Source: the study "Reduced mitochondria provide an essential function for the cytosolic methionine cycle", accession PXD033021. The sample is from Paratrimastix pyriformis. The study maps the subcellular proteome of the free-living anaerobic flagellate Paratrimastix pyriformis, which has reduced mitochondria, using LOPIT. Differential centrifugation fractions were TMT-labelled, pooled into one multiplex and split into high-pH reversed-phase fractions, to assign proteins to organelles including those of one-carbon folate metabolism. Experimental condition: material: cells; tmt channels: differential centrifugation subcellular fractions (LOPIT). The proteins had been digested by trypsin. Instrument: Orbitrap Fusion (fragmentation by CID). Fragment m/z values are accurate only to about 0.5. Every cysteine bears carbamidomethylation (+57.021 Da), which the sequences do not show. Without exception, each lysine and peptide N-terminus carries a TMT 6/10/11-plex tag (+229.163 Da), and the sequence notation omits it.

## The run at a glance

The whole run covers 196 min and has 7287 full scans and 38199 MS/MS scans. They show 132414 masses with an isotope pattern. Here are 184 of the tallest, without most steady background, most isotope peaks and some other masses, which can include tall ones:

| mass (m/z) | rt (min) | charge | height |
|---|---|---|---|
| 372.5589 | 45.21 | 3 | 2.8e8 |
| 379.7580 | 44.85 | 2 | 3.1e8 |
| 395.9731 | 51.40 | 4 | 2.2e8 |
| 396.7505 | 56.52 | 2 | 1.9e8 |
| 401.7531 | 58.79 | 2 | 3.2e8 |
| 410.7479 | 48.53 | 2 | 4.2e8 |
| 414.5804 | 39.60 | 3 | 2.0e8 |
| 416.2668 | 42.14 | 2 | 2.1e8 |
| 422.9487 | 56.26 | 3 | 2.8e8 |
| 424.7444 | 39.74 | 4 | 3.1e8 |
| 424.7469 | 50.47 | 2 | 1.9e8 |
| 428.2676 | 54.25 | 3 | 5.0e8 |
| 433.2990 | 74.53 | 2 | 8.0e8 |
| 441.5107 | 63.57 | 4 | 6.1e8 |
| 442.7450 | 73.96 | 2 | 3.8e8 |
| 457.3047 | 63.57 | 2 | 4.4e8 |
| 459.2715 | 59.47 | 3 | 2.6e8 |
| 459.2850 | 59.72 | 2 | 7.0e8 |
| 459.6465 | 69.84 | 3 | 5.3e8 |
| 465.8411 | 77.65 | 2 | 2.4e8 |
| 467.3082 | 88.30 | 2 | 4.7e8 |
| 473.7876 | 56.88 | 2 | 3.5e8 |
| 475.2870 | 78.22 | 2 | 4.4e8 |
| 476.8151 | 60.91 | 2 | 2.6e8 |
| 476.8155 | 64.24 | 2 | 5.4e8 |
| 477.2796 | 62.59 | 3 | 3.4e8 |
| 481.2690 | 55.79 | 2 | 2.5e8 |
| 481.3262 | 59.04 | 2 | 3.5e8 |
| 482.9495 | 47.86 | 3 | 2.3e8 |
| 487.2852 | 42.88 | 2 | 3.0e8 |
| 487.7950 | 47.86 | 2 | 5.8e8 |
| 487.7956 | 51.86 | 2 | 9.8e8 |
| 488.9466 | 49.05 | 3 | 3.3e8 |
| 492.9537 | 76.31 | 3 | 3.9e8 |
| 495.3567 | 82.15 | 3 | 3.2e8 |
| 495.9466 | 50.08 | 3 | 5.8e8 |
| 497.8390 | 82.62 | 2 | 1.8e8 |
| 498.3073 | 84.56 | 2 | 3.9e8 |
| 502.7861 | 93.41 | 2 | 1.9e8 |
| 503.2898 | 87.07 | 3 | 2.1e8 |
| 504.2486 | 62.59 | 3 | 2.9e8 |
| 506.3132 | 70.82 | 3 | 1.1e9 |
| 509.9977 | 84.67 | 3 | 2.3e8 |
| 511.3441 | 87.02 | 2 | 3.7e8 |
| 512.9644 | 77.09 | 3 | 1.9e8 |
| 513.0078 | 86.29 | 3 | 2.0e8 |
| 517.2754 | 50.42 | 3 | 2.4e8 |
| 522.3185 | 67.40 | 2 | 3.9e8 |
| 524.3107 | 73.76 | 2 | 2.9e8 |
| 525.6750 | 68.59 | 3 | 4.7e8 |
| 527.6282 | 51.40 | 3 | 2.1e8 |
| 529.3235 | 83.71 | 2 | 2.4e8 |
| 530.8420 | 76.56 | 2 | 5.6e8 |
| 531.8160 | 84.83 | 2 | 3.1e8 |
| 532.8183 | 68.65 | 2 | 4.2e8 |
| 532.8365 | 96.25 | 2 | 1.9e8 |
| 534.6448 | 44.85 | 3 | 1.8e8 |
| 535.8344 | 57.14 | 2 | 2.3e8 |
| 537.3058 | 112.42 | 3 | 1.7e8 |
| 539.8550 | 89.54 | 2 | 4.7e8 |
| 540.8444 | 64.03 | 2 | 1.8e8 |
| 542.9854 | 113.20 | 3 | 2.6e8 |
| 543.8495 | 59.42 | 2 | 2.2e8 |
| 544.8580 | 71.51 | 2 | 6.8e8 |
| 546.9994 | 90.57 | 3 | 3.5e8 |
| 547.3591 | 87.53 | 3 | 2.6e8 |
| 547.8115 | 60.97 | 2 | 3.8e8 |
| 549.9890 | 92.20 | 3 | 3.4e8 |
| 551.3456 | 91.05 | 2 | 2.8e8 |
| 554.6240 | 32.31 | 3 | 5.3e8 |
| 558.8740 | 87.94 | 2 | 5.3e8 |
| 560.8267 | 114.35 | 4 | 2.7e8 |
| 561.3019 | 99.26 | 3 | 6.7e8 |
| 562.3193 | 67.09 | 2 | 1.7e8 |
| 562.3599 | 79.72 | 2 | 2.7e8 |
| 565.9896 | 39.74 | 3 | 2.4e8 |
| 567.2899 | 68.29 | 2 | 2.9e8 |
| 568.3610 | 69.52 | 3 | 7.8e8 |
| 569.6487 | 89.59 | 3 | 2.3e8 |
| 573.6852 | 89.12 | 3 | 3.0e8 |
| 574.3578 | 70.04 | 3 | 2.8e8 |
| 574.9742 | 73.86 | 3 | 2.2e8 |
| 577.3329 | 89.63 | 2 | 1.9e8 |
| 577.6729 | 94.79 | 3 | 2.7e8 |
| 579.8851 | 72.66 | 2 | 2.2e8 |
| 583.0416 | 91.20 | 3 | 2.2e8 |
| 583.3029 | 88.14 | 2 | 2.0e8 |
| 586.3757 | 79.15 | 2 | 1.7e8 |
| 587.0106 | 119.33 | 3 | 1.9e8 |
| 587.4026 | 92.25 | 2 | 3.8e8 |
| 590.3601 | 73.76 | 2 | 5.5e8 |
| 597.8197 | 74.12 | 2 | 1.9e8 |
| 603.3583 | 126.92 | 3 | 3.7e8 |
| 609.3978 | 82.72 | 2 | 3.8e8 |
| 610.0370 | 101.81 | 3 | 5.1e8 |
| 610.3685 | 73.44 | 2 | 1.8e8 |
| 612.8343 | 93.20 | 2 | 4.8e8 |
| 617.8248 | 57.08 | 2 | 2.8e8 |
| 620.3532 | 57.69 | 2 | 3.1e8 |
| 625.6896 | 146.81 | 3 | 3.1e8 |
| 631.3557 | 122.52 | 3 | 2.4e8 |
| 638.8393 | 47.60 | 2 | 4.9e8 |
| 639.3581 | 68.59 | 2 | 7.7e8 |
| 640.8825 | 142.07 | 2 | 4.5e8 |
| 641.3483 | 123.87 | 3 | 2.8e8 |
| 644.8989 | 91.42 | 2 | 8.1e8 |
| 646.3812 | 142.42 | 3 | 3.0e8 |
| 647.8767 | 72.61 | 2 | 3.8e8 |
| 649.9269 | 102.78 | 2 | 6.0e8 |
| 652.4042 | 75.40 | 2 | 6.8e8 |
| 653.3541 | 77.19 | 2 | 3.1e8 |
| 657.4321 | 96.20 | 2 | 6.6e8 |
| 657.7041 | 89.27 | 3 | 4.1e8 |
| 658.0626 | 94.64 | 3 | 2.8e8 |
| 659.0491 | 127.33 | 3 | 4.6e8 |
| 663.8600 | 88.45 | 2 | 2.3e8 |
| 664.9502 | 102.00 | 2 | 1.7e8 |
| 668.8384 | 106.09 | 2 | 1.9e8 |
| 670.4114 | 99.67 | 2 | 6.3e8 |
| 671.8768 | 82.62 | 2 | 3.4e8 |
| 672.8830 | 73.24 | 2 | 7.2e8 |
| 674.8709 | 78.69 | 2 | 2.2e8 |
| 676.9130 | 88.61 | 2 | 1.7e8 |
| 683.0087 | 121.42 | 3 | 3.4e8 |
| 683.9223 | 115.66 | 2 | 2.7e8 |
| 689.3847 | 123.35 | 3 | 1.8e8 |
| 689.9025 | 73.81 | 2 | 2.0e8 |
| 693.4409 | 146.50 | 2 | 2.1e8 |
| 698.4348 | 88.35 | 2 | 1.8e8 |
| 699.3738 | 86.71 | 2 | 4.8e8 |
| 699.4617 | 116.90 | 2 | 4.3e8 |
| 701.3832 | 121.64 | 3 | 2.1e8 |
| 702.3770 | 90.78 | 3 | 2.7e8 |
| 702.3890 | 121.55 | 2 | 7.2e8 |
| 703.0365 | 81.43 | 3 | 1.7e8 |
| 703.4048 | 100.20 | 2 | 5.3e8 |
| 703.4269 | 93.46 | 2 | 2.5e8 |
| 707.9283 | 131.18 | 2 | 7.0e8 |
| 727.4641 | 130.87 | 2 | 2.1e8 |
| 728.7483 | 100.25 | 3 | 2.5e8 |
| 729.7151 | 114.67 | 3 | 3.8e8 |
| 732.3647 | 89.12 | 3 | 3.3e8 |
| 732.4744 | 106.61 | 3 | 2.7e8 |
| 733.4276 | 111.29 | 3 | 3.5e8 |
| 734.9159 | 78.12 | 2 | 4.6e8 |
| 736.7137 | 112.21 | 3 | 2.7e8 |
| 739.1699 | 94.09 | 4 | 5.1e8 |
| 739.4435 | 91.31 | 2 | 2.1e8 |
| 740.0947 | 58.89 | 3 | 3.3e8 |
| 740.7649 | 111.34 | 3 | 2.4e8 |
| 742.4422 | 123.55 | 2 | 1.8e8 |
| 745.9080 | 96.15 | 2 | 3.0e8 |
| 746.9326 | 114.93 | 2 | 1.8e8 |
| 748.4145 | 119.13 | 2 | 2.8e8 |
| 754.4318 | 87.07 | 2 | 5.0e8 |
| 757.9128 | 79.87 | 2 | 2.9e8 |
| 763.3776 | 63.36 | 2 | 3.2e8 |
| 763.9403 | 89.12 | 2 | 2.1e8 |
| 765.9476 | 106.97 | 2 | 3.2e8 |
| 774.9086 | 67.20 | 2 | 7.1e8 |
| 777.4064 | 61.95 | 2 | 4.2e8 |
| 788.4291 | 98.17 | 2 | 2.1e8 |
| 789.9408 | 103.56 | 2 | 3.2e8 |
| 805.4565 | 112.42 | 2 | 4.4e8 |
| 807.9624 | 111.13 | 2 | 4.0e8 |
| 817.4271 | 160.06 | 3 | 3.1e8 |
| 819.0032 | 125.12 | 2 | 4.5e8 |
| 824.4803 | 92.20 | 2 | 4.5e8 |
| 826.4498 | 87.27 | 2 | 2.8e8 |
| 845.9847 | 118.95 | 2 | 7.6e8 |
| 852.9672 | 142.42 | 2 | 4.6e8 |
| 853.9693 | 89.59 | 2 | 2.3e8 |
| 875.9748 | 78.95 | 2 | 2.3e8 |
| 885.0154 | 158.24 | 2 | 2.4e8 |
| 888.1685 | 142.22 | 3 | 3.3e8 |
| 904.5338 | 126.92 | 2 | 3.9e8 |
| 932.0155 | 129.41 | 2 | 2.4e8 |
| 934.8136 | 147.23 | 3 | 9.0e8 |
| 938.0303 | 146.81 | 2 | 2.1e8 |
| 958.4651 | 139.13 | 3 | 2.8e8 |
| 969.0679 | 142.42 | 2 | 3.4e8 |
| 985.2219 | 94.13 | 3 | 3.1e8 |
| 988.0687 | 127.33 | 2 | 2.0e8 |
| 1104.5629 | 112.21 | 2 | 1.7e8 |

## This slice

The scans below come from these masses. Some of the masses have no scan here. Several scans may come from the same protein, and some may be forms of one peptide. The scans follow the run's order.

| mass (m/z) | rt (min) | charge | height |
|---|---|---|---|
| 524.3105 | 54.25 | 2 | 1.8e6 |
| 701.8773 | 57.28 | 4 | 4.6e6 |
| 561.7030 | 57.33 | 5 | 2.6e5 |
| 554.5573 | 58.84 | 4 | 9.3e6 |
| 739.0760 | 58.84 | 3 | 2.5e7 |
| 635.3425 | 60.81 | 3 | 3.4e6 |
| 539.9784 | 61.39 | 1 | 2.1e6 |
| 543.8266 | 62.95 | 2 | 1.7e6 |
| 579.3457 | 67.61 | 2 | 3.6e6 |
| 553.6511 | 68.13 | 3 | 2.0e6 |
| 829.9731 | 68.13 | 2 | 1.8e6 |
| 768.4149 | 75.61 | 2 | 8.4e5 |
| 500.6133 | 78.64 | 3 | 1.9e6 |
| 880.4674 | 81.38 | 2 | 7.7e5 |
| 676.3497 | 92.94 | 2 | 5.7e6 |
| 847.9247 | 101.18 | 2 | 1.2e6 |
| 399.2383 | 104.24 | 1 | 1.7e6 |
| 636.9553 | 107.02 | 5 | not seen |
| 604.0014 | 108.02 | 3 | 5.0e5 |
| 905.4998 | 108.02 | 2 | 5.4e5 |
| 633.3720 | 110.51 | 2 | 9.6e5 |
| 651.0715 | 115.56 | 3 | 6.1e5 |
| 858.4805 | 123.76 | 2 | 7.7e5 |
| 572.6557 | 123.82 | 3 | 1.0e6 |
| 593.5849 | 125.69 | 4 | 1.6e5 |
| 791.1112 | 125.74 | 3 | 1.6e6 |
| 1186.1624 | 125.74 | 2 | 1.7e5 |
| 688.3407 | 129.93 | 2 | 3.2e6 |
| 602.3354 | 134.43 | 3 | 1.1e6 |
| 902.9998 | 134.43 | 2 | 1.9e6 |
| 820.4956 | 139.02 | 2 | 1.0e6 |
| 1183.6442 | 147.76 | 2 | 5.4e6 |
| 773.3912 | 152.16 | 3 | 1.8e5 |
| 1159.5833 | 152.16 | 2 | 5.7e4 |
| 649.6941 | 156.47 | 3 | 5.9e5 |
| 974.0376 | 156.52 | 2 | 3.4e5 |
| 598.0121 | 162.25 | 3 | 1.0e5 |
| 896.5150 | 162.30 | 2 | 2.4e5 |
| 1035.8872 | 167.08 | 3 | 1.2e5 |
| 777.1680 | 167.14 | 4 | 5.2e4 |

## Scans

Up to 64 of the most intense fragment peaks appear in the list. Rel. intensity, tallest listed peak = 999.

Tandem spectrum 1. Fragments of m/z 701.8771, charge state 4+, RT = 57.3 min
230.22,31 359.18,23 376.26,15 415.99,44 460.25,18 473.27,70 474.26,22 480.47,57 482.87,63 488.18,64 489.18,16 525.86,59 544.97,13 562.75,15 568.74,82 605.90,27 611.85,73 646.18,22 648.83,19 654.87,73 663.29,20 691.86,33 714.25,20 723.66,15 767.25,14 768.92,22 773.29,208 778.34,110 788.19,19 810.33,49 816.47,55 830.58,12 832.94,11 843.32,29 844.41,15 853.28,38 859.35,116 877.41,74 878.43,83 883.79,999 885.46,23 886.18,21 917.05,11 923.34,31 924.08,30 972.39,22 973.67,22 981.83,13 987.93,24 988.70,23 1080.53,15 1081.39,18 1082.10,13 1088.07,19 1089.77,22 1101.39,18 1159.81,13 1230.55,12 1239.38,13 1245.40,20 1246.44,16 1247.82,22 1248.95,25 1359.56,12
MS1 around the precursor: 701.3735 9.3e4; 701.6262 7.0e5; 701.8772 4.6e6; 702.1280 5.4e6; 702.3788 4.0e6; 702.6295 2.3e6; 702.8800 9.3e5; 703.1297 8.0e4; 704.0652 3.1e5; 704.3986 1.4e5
First choice: EEPEEEEEEKEEKPK
Estimated confidence: very high, 99%
Runners-up: n/a
Annotated peaks:
- y3^2, 415.99
- y2, 473.27
- y2 M+1, 474.26
- y4^2, 480.47
- b2, 488.18
- b2 M+1, 489.18
- y7^3, 525.86
- y8^3, 568.74
- y9^3, 611.85
- y10^3, 654.87
- b4, 714.25
- y13^3, 773.29
- b13^3, 778.34
- b5, 843.32
- b5 M+1, 844.41
- b10^2, 859.35
- b11^2, 923.34
- b6, 972.39
- b12^2, 987.93
- b7, 1101.39

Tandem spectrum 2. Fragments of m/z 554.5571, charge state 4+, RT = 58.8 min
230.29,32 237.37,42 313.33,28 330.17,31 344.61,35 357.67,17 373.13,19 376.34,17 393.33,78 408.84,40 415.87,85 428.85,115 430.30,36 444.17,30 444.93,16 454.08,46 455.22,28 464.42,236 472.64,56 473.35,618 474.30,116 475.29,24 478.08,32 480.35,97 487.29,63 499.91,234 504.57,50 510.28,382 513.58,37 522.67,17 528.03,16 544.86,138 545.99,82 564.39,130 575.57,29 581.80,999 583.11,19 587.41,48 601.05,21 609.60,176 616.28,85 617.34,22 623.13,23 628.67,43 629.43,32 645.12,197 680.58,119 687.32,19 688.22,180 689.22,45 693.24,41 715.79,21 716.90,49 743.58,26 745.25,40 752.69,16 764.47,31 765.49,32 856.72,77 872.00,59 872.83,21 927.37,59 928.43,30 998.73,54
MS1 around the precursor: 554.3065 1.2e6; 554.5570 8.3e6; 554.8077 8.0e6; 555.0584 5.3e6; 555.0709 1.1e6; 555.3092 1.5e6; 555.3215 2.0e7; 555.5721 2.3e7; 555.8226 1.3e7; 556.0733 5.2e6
First choice: AEEEPAAAEEEKPK
Estimated confidence: very high, 99%
Runners-up: n/a
Annotated peaks:
- y1, 376.34
- y3^2, 415.87
- b6^2, 428.85
- b2, 430.30
- b7^2, 464.42
- y2, 473.35
- y2 M+1, 474.30
- y4^2, 480.35
- b8^2, 499.91
- y10^3, 510.28
- y5^2, 544.86
- b9^2, 564.39
- y6^2, 609.60
- y7^2, 645.12
- y8^2, 680.58
- b4, 688.22
- b4 M+1, 689.22
- y10^2, 764.47
- b12^2, 872.00
- b7, 927.37
- b7 M+1, 928.43

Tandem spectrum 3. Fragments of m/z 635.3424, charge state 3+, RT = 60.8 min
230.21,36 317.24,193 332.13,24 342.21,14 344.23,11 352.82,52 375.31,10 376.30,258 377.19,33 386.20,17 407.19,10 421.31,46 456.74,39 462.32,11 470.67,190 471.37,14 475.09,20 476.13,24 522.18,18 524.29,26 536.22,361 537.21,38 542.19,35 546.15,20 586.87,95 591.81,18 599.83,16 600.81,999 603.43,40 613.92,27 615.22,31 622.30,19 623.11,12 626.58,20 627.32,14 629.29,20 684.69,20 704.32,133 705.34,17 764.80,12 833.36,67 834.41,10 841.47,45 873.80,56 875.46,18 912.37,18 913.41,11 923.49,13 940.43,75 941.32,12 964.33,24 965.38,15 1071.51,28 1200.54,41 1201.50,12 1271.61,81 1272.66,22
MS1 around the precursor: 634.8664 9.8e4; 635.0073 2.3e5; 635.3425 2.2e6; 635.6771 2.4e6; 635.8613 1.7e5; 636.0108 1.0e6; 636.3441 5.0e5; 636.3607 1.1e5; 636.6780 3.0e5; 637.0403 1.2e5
First choice: RPAESAVMEAPCK
Estimated confidence: very high, 99%
Runners-up: n/a
Annotated peaks:
- y3^2, 317.24
- y4^2, 352.82
- y1, 376.30
- y1 M+1, 377.19
- b6^2, 421.31
- b7^2, 470.67
- y2, 536.22
- b9^2, 600.81
- y3-H2O, 615.22
- parent-H2O^3, 629.29
- y4, 704.32
- y4 M+1, 705.34
- y5, 833.36
- y5 M+1, 834.41
- b6, 841.47
- b7, 940.43
- b7 M+1, 941.32
- y6, 964.33
- y6 M+1, 965.38
- b8, 1071.51
- b9, 1200.54
- b9 M+1, 1201.50
- b10, 1271.61
- b10 M+1, 1272.66

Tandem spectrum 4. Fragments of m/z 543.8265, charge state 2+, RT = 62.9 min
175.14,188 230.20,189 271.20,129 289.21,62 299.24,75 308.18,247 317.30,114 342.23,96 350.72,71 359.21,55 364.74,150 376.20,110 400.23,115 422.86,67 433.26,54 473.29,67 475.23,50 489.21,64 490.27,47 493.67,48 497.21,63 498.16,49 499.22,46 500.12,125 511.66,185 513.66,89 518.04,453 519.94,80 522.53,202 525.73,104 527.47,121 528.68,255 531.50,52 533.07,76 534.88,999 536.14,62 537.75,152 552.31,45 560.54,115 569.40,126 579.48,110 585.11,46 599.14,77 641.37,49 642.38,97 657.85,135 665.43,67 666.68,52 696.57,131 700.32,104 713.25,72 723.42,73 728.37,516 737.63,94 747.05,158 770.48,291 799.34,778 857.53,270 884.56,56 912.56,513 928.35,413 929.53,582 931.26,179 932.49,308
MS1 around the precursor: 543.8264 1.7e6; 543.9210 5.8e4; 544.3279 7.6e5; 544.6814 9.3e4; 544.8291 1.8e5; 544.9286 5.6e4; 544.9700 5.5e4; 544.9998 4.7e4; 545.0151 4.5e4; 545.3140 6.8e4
First choice: SGGSPLALR
Estimated confidence: very high, 99%
Runners-up: n/a
Annotated peaks:
- y1, 175.14
- y2-NH3, 271.20
- a1, 289.21
- b1, 317.30
- y3-NH3, 342.23
- y3, 359.21
- parent-H2O^2, 534.88
- y5-NH3, 552.31
- y5, 569.40
- b6, 728.37
- y8, 770.48
- b7, 799.34
- a8, 884.56
- b8, 912.56

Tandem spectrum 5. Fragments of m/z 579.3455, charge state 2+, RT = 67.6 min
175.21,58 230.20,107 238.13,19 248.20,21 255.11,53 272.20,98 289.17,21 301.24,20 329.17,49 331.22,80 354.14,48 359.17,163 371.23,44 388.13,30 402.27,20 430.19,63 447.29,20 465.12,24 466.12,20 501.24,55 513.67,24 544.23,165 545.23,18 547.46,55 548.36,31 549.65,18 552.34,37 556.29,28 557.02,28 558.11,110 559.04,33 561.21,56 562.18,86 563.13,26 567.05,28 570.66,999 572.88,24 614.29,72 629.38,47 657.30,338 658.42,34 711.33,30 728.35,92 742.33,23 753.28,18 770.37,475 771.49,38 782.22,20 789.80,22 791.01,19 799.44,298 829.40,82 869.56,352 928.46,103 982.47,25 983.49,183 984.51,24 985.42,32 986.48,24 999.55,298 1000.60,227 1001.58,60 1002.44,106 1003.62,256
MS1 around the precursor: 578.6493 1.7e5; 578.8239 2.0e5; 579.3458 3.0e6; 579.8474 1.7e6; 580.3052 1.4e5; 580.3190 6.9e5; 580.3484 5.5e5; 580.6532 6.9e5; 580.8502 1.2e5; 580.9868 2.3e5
First choice: EANLLVNR
Estimated confidence: very high, 98%
Runners-up: n/a
Annotated peaks:
- y1, 175.21
- y2, 289.17
- a1, 331.22
- b1, 359.17
- y3-NH3, 371.23
- y3, 388.13
- a2, 402.27
- b2, 430.19
- y4, 501.24
- b3, 544.23
- b3 M+1, 545.23
- parent-H2O^2, 570.66
- y5, 614.29
- b4, 657.30
- b4 M+1, 658.42
- y6-NH3, 711.33
- y6, 728.35
- b5, 770.37
- b5 M+1, 771.49
- y7, 799.44
- b6, 869.56
- b7, 983.49
- b7 M+1, 984.51

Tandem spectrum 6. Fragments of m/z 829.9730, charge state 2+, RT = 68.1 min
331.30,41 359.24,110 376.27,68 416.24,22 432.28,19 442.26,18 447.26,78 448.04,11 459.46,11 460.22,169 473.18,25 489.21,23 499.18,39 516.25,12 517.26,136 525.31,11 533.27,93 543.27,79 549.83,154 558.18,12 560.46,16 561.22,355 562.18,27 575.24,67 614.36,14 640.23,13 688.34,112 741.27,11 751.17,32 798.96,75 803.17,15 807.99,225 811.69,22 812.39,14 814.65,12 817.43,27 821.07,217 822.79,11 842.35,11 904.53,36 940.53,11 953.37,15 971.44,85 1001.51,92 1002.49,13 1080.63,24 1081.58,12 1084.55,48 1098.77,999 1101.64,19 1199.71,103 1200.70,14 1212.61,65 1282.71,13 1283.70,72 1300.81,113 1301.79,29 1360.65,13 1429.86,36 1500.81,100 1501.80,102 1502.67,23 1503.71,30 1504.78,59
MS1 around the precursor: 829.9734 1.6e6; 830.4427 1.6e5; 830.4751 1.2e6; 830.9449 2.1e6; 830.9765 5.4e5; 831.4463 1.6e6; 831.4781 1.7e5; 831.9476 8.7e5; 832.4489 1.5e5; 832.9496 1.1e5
First choice: ETTPPSELQAK
Estimated confidence: very high, 99%
Runners-up: n/a
Annotated peaks:
- a1, 331.30
- b1, 359.24
- y1, 376.27
- a2, 432.28
- b2-H2O, 442.26
- y2, 447.26
- b2, 460.22
- a3, 533.27
- b3-H2O, 543.27
- y8^2, 549.83
- b3, 561.22
- b3 M+1, 562.18
- y3, 575.24
- y4, 688.34
- y5, 817.43
- parent-H2O^2, 821.07
- y6, 904.53
- b7, 971.44
- y7, 1001.51
- y7 M+1, 1002.49
- y8-H2O, 1080.63
- b8, 1084.55
- y8, 1098.77
- y9, 1199.71
- y9 M+1, 1200.70
- b9, 1212.61
- y10-H2O, 1282.71
- y10, 1300.81
- y10 M+1, 1301.79

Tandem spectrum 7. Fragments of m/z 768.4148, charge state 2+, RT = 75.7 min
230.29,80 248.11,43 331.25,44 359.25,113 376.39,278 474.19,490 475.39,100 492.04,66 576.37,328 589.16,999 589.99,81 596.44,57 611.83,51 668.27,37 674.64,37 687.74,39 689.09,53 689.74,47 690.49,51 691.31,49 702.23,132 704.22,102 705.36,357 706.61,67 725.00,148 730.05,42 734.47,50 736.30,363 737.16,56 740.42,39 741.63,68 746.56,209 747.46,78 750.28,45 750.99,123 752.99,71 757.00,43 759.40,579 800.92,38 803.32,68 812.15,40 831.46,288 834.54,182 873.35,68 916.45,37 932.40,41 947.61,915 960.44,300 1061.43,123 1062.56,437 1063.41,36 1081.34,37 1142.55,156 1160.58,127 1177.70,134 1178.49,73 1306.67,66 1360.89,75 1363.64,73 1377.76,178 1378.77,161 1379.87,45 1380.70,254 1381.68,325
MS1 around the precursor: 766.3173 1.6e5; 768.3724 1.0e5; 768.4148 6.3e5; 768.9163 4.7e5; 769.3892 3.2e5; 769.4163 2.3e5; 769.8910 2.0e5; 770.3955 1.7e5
First choice: EDDIEETVK
Estimated confidence: very high, 99%
Runners-up: n/a
Annotated peaks:
- a1, 331.25
- b1, 359.25
- y1, 376.39
- b2, 474.19
- y3, 576.37
- b3, 589.16
- b3 M+1, 589.99
- b4, 702.23
- y4, 705.36
- parent-H2O^2, 759.40
- a5, 803.32
- b5, 831.46
- y5, 834.54
- a6, 932.40
- y6, 947.61
- b6, 960.44
- b7, 1061.43
- y7, 1062.56
- y7 M+1, 1063.41
- b8-H2O, 1142.55
- b8, 1160.58
- y8, 1177.70

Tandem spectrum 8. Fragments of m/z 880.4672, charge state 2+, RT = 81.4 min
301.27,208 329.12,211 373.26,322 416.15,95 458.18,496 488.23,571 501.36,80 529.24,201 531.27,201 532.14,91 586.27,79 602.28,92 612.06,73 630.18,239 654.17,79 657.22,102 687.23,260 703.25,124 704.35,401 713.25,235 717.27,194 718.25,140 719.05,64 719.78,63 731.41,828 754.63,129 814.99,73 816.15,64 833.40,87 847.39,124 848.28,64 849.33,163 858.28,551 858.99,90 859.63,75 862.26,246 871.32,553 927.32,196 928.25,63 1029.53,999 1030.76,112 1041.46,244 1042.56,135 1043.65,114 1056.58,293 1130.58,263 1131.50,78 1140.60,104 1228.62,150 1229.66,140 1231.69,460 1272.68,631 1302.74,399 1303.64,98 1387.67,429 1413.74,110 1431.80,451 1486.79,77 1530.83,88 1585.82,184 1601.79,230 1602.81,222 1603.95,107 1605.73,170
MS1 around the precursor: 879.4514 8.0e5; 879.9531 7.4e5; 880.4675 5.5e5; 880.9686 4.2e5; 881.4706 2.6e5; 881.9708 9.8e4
First choice: VEATTPVETDDVVR
Estimated confidence: very high, 99%
Runners-up: n/a
Annotated peaks:
- a1, 301.27
- b1, 329.12
- y3, 373.26
- b2, 458.18
- y4, 488.23
- a3, 501.36
- b3, 529.24
- y5-NH3, 586.27
- a4, 602.28
- y6-NH3, 687.23
- y6, 704.35
- b5-H2O, 713.25
- b5, 731.41
- y7, 833.40
- parent-H2O^2, 871.32
- y9, 1029.53
- b8, 1056.58
- y10, 1130.58
- y10 M+1, 1131.50
- y11, 1231.69
- b10, 1272.68
- y12, 1302.74
- y12 M+1, 1303.64
- b11, 1387.67
- y13-H2O, 1413.74
- y13, 1431.80
- b12, 1486.79
- b13, 1585.82

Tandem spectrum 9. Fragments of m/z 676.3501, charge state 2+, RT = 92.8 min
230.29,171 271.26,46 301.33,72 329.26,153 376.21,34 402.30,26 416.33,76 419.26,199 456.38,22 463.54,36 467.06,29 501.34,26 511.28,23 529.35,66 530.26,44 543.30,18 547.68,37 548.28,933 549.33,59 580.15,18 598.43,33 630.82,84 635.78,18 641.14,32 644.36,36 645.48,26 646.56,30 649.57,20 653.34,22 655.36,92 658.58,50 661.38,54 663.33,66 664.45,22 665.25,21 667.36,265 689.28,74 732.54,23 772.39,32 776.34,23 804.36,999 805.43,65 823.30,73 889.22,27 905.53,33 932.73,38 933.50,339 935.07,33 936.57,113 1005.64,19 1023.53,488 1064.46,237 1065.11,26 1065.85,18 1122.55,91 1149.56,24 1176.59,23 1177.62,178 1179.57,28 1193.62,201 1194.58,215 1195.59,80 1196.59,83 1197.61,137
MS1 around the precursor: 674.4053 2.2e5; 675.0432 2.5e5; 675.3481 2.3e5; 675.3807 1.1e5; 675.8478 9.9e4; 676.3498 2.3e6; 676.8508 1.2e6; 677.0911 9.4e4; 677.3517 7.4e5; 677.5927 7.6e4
First choice: VSLCDEMLR
Estimated confidence: very high, 99%
Runners-up: n/a
Annotated peaks:
- y2-NH3, 271.26
- a1, 301.33
- b1, 329.26
- y3-NH3, 402.30
- b2, 416.33
- y3, 419.26
- a3, 501.34
- b3-H2O, 511.28
- b3, 529.35
- y4, 548.28
- y4 M+1, 549.33
- a4, 661.38
- y5, 663.33
- y5 M+1, 664.45
- parent-H2O^2, 667.36
- b4, 689.28
- b5, 804.36
- y6, 823.30
- a6, 905.53
- b6, 933.50
- y7, 936.57
- y8, 1023.53
- b7, 1064.46
- a8, 1149.56
- b8, 1177.62

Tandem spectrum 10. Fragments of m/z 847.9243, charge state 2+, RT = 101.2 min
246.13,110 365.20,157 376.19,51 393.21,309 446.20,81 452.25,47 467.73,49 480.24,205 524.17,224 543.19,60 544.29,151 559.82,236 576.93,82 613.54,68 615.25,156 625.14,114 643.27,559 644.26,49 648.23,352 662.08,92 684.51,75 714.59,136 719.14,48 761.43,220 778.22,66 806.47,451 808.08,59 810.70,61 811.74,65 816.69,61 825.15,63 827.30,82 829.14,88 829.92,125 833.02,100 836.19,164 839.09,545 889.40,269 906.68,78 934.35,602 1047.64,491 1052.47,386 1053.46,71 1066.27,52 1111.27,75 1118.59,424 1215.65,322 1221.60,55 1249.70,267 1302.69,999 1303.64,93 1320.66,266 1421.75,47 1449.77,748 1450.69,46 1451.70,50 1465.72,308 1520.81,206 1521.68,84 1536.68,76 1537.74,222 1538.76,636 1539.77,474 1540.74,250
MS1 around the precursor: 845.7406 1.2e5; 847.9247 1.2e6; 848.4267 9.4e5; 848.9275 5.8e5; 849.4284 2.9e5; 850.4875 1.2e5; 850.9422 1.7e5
First choice: YSYYQIAMAEAR
Estimated confidence: very high, 99%
Runners-up: n/a
Annotated peaks:
- y2, 246.13
- a1, 365.20
- b1, 393.21
- y4, 446.20
- a2, 452.25
- b2, 480.24
- a3, 615.25
- b3, 643.27
- b3 M+1, 644.26
- y6, 648.23
- y7, 761.43
- b4, 806.47
- parent-H2O^2, 839.09
- y8, 889.40
- b5, 934.35
- b6, 1047.64
- y9, 1052.47
- y9 M+1, 1053.46
- b7, 1118.59
- y10, 1215.65
- a8, 1221.60
- b8, 1249.70
- y11, 1302.69
- b9, 1320.66
- a10, 1421.75
- b10, 1449.77
- b10 M+1, 1450.69
- b11, 1520.81
- b11 M+1, 1521.68

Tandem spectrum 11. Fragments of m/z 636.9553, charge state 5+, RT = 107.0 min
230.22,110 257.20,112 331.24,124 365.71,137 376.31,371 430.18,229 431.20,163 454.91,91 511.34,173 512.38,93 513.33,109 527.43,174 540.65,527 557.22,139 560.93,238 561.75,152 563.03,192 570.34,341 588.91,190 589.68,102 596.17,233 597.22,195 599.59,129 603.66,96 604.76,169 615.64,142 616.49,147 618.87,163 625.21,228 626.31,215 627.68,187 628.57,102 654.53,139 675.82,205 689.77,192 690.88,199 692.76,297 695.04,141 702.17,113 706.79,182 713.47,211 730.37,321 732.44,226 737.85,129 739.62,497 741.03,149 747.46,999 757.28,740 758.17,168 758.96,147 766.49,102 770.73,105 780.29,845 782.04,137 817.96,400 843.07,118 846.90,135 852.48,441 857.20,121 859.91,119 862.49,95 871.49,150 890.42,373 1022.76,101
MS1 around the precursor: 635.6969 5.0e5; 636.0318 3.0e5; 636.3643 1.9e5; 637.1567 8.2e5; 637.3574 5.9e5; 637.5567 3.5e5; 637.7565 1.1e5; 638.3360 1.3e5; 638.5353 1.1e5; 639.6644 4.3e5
First choice: TPVVPLADKDRDYFYVICGHK
Estimated confidence: very high, 98%
Runners-up: n/a
Annotated peaks:
- b1, 331.24
- y1, 376.31
- y2, 513.33
- b3, 527.43
- y3, 570.34
- y4, 730.37
- b16^3, 780.29
- b17^3, 817.96
- y17^3, 852.48
- b19^3, 890.42
- b8, 1022.76

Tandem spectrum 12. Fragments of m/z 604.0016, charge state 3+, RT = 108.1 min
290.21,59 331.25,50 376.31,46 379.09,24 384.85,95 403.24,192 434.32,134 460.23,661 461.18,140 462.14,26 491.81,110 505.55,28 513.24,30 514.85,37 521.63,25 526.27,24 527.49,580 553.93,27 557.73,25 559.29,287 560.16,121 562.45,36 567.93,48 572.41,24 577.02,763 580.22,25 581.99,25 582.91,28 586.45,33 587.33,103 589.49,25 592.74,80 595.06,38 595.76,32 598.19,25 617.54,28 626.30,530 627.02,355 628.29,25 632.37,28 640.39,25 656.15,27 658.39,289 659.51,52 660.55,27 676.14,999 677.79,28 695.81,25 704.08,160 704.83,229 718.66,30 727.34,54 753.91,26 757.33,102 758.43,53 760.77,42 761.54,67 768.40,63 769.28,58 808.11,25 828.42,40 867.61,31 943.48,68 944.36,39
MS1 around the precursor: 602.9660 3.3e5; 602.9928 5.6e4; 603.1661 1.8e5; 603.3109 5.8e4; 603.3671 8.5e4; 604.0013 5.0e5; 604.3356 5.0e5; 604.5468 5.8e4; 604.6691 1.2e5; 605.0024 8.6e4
First choice: TPPDQVDAVVVGLDR
Estimated confidence: very high, 99%
Runners-up: n/a
Annotated peaks:
- y2, 290.21
- b1, 331.25
- b5^2, 384.85
- y3, 403.24
- b6^2, 434.32
- y4, 460.23
- y4 M+1, 461.18
- b7^2, 491.81
- b8^2, 527.49
- y5, 559.29
- y5 M+1, 560.16
- b9^2, 577.02
- b10^2, 626.30
- y6, 658.39
- y6 M+1, 659.51
- b11^2, 676.14
- b12^2, 704.83
- y7, 757.33
- y7 M+1, 758.43
- b5, 768.40
- y8, 828.42
- b6, 867.61
- y9, 943.48
- y9 M+1, 944.36

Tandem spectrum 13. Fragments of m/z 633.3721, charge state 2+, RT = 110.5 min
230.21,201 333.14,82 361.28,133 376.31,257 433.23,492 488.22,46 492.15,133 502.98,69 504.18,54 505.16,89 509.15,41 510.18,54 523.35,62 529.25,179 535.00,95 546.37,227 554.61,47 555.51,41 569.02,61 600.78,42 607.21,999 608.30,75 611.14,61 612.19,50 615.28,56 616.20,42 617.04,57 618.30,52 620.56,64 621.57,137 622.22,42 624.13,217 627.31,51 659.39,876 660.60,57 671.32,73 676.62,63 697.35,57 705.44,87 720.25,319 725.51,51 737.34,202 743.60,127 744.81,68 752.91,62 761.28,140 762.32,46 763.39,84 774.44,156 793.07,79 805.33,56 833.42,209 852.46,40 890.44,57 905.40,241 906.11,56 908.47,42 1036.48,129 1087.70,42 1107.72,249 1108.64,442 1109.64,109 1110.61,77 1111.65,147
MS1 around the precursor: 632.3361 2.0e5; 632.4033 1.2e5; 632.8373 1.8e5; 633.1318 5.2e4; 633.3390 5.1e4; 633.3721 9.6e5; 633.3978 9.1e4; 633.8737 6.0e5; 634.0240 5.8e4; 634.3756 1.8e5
First choice: MMDLLGK
Estimated confidence: very high, 99%
Runners-up: n/a
Annotated peaks:
- a1, 333.14
- b1, 361.28
- y1, 376.31
- y2, 433.23
- b2, 492.15
- y3-NH3, 529.25
- y3, 546.37
- b3, 607.21
- b3 M+1, 608.30
- parent-H2O^2, 624.13
- y4, 659.39
- b4, 720.25
- y5, 774.44
- b5, 833.42
- b6, 890.44
- y6, 905.40

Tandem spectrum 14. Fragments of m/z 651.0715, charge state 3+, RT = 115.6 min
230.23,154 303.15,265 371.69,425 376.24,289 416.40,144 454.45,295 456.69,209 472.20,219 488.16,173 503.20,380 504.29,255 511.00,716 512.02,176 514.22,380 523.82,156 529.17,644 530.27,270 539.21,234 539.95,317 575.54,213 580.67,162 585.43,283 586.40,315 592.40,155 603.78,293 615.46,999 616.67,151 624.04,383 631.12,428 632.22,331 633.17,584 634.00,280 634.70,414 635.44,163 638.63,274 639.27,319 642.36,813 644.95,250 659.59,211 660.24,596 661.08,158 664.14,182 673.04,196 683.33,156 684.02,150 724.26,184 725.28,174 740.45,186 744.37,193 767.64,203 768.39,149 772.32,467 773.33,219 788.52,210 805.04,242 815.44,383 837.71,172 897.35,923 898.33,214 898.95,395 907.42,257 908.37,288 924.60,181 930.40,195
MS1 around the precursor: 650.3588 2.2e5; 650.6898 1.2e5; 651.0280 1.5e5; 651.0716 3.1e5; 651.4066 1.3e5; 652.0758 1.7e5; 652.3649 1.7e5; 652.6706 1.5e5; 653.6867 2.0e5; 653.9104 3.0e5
First choice: IEIPLEGIDRPIK
Estimated confidence: high, 90%
Runners-up: n/a
Annotated peaks:
- y1, 376.24
- b2, 472.20
- y7^2, 514.22
- b3, 585.43
- y3, 586.40
- y9^2, 635.44
- b10^2, 683.33
- y11^2, 740.45
- b12^2, 788.52
- y12^2, 805.04
- b6, 924.60

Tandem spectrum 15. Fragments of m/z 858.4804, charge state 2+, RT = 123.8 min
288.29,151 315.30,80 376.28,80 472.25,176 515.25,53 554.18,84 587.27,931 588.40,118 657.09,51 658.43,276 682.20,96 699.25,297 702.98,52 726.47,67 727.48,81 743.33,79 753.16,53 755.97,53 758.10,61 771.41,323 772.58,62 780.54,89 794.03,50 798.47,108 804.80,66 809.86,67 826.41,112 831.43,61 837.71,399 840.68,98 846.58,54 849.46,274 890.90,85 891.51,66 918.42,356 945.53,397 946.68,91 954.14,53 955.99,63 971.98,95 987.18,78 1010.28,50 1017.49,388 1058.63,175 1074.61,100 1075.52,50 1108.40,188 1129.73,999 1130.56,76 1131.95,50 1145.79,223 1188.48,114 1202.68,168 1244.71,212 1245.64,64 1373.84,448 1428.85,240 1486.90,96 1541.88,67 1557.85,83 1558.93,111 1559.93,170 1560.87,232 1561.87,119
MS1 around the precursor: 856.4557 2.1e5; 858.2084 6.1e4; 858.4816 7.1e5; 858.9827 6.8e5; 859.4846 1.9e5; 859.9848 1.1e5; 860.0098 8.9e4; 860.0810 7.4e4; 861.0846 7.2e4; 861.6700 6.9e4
First choice: IEDAIFVGAGPEIR
Estimated confidence: very high, 99%
Runners-up: n/a
Annotated peaks:
- y2, 288.29
- a1, 315.30
- b2, 472.25
- y5-NH3, 554.18
- b3, 587.27
- b3 M+1, 588.40
- b4, 658.43
- y7, 699.25
- a5, 743.33
- b5, 771.41
- b5 M+1, 772.58
- y8-H2O, 780.54
- y8, 798.47
- parent-H2O^2, 849.46
- b6, 918.42
- y9, 945.53
- y9 M+1, 946.68
- b7, 1017.49
- y10, 1058.63
- b8, 1074.61
- b8 M+1, 1075.52
- y11, 1129.73
- y11 M+1, 1130.56
- b9, 1145.79
- b10, 1202.68
- y12, 1244.71
- y12 M+1, 1245.64
- y13, 1373.84
- b12, 1428.85
- b13, 1541.88

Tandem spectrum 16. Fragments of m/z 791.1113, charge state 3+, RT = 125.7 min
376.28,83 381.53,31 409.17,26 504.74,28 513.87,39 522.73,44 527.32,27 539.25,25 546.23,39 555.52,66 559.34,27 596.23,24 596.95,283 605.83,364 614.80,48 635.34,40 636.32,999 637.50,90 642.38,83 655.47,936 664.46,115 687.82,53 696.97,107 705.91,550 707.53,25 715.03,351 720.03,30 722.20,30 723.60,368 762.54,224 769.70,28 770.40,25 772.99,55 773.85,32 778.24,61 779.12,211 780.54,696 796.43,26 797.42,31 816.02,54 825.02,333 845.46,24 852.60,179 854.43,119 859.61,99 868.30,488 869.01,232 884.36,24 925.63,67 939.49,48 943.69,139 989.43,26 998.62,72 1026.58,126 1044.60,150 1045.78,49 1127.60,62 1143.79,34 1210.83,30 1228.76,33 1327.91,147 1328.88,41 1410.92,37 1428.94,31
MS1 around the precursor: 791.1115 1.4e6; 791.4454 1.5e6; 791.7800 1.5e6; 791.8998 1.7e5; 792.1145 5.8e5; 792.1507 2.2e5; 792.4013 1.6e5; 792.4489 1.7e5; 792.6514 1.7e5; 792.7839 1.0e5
First choice: LLADPISSTTVTYGSPYK
Estimated confidence: very high, 99%
Runners-up: n/a
Annotated peaks:
- y1, 376.28
- b3, 527.32
- y2, 539.25
- b9-H2O^2, 555.52
- b10-H2O^2, 605.83
- y3, 636.32
- y3 M+1, 637.50
- b4, 642.38
- b11-H2O^2, 655.47
- b11^2 or y10-H2O^2, 664.46
- b12-H2O^2, 705.91
- b12^2, 715.03
- y4, 723.60
- y5-H2O, 762.54
- y5, 780.54
- b14-H2O^2, 816.02
- b14^2, 825.02
- b6, 852.60
- b15-H2O^2, 859.61
- b15^2, 868.30
- y6-H2O, 925.63
- b7, 939.49
- y6, 943.69
- b8 or y7-H2O, 1026.58
- y7, 1044.60
- y7 M+1, 1045.78
- b9, 1127.60
- y8, 1143.79
- b10-H2O, 1210.83
- b10, 1228.76
- b11, 1327.91
- b11 M+1, 1328.88
- b12-H2O, 1410.92
- b12, 1428.94

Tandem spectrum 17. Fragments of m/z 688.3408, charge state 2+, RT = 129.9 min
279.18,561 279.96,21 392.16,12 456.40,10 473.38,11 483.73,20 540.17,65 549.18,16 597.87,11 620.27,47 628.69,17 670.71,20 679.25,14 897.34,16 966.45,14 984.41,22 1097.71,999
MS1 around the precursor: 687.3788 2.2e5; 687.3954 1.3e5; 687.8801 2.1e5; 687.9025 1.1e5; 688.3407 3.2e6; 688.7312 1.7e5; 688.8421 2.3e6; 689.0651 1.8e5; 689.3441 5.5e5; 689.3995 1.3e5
First choice: NEYNFSLPY
Estimated confidence: very high, 99%
Runners-up: n/a
Annotated peaks:
- y2, 279.18
- y3, 392.16
- b5, 897.34
- b6-H2O, 966.45
- b6, 984.41
- b7, 1097.71

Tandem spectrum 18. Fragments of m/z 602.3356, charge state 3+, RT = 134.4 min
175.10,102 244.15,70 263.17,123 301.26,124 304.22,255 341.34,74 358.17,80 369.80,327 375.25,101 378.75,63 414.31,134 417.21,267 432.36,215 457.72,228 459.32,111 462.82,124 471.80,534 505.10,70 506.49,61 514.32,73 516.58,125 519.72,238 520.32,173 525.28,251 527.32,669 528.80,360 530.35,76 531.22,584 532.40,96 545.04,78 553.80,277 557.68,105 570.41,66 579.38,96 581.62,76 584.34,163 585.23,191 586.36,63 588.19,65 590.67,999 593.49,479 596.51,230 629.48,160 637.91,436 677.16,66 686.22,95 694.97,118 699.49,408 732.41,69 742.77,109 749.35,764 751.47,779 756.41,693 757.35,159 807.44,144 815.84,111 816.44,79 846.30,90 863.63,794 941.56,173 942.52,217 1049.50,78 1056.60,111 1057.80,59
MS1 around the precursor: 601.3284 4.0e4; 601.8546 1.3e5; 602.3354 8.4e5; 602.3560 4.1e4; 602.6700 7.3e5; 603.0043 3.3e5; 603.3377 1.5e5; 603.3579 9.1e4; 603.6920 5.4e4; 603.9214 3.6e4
First choice: ALIATGWNFANLER
Estimated confidence: very high, 99%
Runners-up: n/a
Annotated peaks:
- y1, 175.10
- b1, 301.26
- y2, 304.22
- y6^2, 375.25
- b6^2, 378.75
- b2, 414.31
- y3, 417.21
- y7^2, 432.36
- b7-H2O^2, 462.82
- b7^2, 471.80
- y4-NH3, 514.32
- b8-H2O^2, 519.72
- y8^2, 525.28
- b3, 527.32
- b8^2, 528.80
- y4, 531.22
- y4 M+1, 532.40
- y9^2, 553.80
- a4, 570.41
- y5-H2O, 584.34
- y5-NH3, 585.23
- y5-NH3 M+1, 586.36
- b9-H2O^2, 593.49
- parent-H2O^3, 596.51
- b10^2, 637.91
- b11^2, 694.97
- b5, 699.49
- y6-NH3, 732.41
- y6, 749.35
- b12^2, 751.47
- b6, 756.41
- b6 M+1, 757.35
- b13^2, 815.84
- b7, 942.52
- y8, 1049.50
- b8, 1056.60
- b8 M+1, 1057.80

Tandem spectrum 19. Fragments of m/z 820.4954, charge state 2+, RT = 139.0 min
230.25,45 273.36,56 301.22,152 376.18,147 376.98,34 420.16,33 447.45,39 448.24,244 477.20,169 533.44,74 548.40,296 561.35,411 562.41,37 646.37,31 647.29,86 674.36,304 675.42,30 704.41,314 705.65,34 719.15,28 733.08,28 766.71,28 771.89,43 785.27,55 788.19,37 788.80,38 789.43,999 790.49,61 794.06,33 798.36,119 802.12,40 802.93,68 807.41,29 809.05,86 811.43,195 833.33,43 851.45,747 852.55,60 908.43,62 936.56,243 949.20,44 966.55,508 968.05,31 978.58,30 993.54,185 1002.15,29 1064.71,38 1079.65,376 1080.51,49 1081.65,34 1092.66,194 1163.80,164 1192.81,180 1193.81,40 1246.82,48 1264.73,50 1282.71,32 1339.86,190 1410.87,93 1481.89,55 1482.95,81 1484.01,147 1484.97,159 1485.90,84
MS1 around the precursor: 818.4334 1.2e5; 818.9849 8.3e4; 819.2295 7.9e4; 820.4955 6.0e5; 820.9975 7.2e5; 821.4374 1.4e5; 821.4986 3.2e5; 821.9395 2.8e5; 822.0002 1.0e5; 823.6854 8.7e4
First choice: AFLIDFGVATK
Estimated confidence: very high, 99%
Runners-up: n/a
Annotated peaks:
- b1, 301.22
- y1, 376.18
- y1 M+1, 376.98
- a2, 420.16
- b2, 448.24
- y2, 477.20
- a3, 533.44
- y3, 548.40
- b3, 561.35
- b3 M+1, 562.41
- a4, 646.37
- y4, 647.29
- b4, 674.36
- b4 M+1, 675.42
- y5, 704.41
- b5, 789.43
- b5 M+1, 790.49
- parent-H2O^2, 811.43
- y6, 851.45
- y6 M+1, 852.55
- b6, 936.56
- y7, 966.55
- b7, 993.54
- a8, 1064.71
- y8, 1079.65
- y8 M+1, 1080.51
- b8, 1092.66
- b9, 1163.80
- y9, 1192.81
- y9 M+1, 1193.81
- b10-H2O, 1246.82
- b10, 1264.73
- y10, 1339.86

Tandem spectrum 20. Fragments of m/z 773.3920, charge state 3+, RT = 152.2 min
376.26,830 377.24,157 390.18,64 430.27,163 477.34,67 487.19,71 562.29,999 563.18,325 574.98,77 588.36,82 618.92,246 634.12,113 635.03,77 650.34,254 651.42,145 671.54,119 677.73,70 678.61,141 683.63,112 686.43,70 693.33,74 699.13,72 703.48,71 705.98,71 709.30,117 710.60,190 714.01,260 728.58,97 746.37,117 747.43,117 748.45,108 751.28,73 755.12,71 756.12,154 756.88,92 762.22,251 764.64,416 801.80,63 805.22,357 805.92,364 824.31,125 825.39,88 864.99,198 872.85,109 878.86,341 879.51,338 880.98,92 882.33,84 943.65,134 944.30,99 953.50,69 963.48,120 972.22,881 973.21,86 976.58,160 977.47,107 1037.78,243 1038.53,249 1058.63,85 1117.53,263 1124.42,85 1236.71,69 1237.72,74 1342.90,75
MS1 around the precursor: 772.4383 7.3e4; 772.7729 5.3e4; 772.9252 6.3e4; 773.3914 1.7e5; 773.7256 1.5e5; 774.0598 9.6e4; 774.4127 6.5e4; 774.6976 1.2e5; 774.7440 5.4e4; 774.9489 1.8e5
First choice: SWM[Oxidation]PTQFLEEDFWK
Estimated confidence: very high, 98%
Runners-up: n/a
Annotated peaks:
- y1, 376.26
- y1 M+1, 377.24
- y5^2, 477.34
- y2 or b7^2, 562.29
- b8^2, 618.92
- b3, 650.34
- b9^2, 683.63
- y3, 709.30
- b4, 747.43
- b11^2, 805.22
- y4, 824.31
- b12^2, 878.86
- y5, 953.50
- b13^2, 972.22
- b6, 976.58
- b6 M+1, 977.47
- b8, 1236.71
- y8, 1342.90

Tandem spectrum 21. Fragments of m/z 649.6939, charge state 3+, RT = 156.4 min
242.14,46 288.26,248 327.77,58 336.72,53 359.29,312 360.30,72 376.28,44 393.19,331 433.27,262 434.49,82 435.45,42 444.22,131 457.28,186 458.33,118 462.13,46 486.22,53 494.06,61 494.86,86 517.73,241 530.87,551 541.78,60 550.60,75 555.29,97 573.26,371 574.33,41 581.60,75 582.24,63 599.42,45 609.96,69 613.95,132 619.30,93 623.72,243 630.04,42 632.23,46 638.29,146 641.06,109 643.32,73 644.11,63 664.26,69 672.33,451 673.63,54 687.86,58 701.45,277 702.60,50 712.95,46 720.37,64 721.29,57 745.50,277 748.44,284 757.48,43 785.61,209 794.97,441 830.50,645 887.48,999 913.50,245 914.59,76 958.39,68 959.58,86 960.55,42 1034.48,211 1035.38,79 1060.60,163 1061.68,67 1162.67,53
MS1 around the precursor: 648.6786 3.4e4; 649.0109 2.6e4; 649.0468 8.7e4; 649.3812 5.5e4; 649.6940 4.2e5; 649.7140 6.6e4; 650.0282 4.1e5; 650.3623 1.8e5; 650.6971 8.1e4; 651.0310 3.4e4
First choice: NAASVLQFWQDVALR
Estimated confidence: very high, 99%
Runners-up: n/a
Annotated peaks:
- y2, 288.26
- y3, 359.29
- y3 M+1, 360.30
- b6^2, 393.19
- y7^2, 444.22
- b7^2, 457.28
- b3, 486.22
- y8^2, 517.73
- b8^2, 530.87
- b4-H2O or y5-H2O, 555.29
- y5 or b4, 573.26
- b9^2, 623.72
- y10^2, 638.29
- b5, 672.33
- y6, 701.45
- y6 M+1, 702.60
- b11^2, 745.50
- b6, 785.61
- b12^2, 794.97
- b13^2, 830.50
- y7, 887.48
- b7, 913.50
- b7 M+1, 914.59
- y8, 1034.48
- y8 M+1, 1035.38
- b8, 1060.60
- b8 M+1, 1061.68
- y9, 1162.67

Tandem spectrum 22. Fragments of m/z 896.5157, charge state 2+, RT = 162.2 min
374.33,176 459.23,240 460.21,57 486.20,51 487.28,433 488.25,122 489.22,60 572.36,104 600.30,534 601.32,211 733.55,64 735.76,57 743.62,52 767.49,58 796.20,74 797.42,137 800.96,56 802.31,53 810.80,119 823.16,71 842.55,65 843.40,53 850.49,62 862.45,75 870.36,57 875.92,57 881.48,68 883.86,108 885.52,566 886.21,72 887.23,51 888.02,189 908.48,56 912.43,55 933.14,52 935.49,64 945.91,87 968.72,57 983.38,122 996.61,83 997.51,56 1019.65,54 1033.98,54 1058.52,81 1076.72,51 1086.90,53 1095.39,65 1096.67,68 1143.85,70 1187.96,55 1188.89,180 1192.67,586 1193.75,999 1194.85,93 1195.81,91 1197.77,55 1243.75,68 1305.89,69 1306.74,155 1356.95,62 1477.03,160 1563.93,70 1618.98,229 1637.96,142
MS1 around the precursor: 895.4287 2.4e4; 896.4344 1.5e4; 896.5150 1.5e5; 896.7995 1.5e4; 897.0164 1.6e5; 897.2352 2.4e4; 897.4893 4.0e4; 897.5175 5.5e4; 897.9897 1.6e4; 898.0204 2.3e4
First choice: SGLLPLGEFVIFDR
Estimated confidence: very high, 99%
Runners-up: n/a
Annotated peaks:
- b2, 374.33
- a3, 459.23
- b3, 487.28
- b3 M+1, 488.25
- a4, 572.36
- b4, 600.30
- b4 M+1, 601.32
- b6, 810.80
- y7-NH3, 908.48
- a8, 968.72
- b8, 996.61
- b8 M+1, 997.51
- b9, 1143.85
- y10, 1192.67
- y11, 1305.89

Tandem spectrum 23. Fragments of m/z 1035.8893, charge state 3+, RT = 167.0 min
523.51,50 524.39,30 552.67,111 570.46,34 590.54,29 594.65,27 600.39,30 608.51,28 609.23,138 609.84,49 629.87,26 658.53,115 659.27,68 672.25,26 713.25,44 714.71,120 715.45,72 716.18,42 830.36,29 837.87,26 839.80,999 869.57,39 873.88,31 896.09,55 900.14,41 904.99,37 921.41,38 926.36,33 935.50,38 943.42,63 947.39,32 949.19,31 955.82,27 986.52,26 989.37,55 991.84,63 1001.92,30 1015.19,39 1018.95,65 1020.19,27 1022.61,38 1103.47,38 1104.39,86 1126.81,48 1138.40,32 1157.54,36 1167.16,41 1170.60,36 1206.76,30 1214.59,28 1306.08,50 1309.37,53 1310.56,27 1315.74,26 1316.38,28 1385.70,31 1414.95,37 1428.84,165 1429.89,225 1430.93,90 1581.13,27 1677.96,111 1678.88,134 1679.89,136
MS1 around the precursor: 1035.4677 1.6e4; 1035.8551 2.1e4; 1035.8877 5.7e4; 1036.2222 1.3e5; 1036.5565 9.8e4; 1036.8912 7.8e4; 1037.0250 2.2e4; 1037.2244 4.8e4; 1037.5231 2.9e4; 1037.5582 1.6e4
First choice: EQLLADFGIVLPPPETPTPTQAWEAR
Estimated confidence: high, 90%
Runners-up: n/a
Annotated peaks:
- b8^2, 552.67
- b3, 600.39
- b9^2, 609.23
- b10^2, 658.53
- y15^2, 839.80
- y16^2, 896.09
- b8, 1103.47
- y20^2, 1104.39
- b10, 1315.74
- b11, 1428.84
- y15, 1677.96
- y15 M+1, 1678.88

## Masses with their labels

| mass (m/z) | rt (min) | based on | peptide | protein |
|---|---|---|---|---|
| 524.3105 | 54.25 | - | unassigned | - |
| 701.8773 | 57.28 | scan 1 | EEPEEEEEEKEEKPK | Alpha/beta-glucosidase agdc (A0ABQ8UG69) |
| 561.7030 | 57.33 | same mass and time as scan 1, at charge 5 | EEPEEEEEEKEEKPK | Alpha/beta-glucosidase agdc (A0ABQ8UG69) |
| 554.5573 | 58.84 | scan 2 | AEEEPAAAEEEKPK | Alpha/beta-glucosidase agdc (A0ABQ8UG69) |
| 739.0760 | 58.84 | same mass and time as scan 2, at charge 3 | AEEEPAAAEEEKPK | Alpha/beta-glucosidase agdc (A0ABQ8UG69) |
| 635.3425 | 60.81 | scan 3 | RPAESAVMEAPCK | Uncharacterized protein (A0ABQ8UP75) |
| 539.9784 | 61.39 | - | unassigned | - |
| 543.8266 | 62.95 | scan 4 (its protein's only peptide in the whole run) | SGGSPLALR | THH1/TOM1/TOM3 domain-containing protein (A0ABQ8UAQ6) (rests on one peptide) |
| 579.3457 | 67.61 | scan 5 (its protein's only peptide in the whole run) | EANLLVNR | Uncharacterized protein (A0ABQ8UJC3) (rests on one peptide) |
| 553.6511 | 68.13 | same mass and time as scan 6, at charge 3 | ETTPPSELQAK | Uncharacterized protein (A0ABQ8UP75) |
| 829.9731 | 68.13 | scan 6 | ETTPPSELQAK | Uncharacterized protein (A0ABQ8UP75) |
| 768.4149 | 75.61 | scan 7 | EDDIEETVK | Alpha/beta-glucosidase agdc (A0ABQ8UG69) |
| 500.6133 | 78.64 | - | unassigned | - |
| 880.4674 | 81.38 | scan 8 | VEATTPVETDDVVR | Uncharacterized protein (A0ABQ8UP75) |
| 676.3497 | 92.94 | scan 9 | VSLCDEMLR | Uncharacterized protein (A0ABQ8UP75) |
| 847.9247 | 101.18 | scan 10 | YSYYQIAMAEAR | Protein kinase domain-containing protein (A0ABQ8UTN7) |
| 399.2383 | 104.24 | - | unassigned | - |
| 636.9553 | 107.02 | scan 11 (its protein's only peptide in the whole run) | TPVVPLADKDRDYFYVICGHK | CBS domain-containing protein (A0ABQ8U091) (rests on one peptide) |
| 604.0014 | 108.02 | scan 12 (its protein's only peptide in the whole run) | TPPDQVDAVVVGLDR | 2-phosphoglycolate phosphatase (A0ABQ8U981) (rests on one peptide) |
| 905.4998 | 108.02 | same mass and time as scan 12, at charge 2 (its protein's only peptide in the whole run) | TPPDQVDAVVVGLDR | 2-phosphoglycolate phosphatase (A0ABQ8U981) (rests on one peptide) |
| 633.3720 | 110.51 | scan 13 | MMDLLGK | Uncharacterized protein (A0ABQ8UQ57) |
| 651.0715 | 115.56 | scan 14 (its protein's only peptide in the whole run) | IEIPLEGIDRPIK | Ser/Thr protein phosphatase family protein (A0ABQ8UVG2) (rests on one peptide) |
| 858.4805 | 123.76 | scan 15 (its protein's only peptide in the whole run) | IEDAIFVGAGPEIR | Appr-1-p processing protein (A0ABQ8UTD7) (rests on one peptide) |
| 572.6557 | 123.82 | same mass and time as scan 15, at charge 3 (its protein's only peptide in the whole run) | IEDAIFVGAGPEIR | Appr-1-p processing protein (A0ABQ8UTD7) (rests on one peptide) |
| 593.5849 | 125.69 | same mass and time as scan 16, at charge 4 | LLADPISSTTVTYGSPYK | Uncharacterized protein (A0ABQ8UQ57) |
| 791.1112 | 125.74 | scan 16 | LLADPISSTTVTYGSPYK | Uncharacterized protein (A0ABQ8UQ57) |
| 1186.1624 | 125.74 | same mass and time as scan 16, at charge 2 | LLADPISSTTVTYGSPYK | Uncharacterized protein (A0ABQ8UQ57) |
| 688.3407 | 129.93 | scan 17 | NEYNFSLPY | Alpha/beta-glucosidase agdc (A0ABQ8UG69) |
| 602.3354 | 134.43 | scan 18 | ALIATGWNFANLER | Alpha/beta-glucosidase agdc (A0ABQ8UG69) |
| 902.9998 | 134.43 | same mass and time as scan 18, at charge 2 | ALIATGWNFANLER | Alpha/beta-glucosidase agdc (A0ABQ8UG69) |
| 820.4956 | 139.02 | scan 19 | AFLIDFGVATK | Protein kinase domain-containing protein (A0ABQ8UTN7) |
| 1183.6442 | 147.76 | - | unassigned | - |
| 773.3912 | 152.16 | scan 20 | SWM[Oxidation]PTQFLEEDFWK | Alpha/beta-glucosidase agdc (A0ABQ8UG69) |
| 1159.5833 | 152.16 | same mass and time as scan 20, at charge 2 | SWM[Oxidation]PTQFLEEDFWK | Alpha/beta-glucosidase agdc (A0ABQ8UG69) |
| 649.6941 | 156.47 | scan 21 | NAASVLQFWQDVALR | Protein kinase domain-containing protein (A0ABQ8UTN7) |
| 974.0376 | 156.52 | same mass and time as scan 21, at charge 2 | NAASVLQFWQDVALR | Protein kinase domain-containing protein (A0ABQ8UTN7) |
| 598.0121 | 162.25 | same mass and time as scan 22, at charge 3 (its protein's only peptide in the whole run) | SGLLPLGEFVIFDR | Uncharacterized protein (A0ABQ8UTB9) (rests on one peptide) |
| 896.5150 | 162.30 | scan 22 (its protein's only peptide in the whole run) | SGLLPLGEFVIFDR | Uncharacterized protein (A0ABQ8UTB9) (rests on one peptide) |
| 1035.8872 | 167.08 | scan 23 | EQLLADFGIVLPPPETPTPTQAWEAR | Uncharacterized protein (A0ABQ8UQ57) |
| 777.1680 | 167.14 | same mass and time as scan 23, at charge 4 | EQLLADFGIVLPPPETPTPTQAWEAR | Uncharacterized protein (A0ABQ8UQ57) |

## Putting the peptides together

- Scans 1, 2, 7, 17, 18 and 20: 6 peptides of Alpha/beta-glucosidase agdc (PAPYR_7797, A0ABQ8UG69). These scans cover residues 90-103, 187-200, 236-244, 291-299, 471-485 and 559-572 of its 619 residues.
- Scans 3, 6, 8 and 9: 4 peptides of Uncharacterized protein (PAPYR_3649, A0ABQ8UP75). These scans cover residues 39-62, 99-112 and 134-142 of its 196 residues.
- Scans 10, 19 and 21: 3 peptides of Protein kinase domain-containing protein (PAPYR_478, A0ABQ8UTN7). These scans cover residues 387-397 and 461-487 of its 509 residues.
- Scans 13, 16 and 23: 3 peptides of Uncharacterized protein (PAPYR_3215, A0ABQ8UQ57). These scans cover residues 36-42, 137-154 and 230-255 of its 260 residues.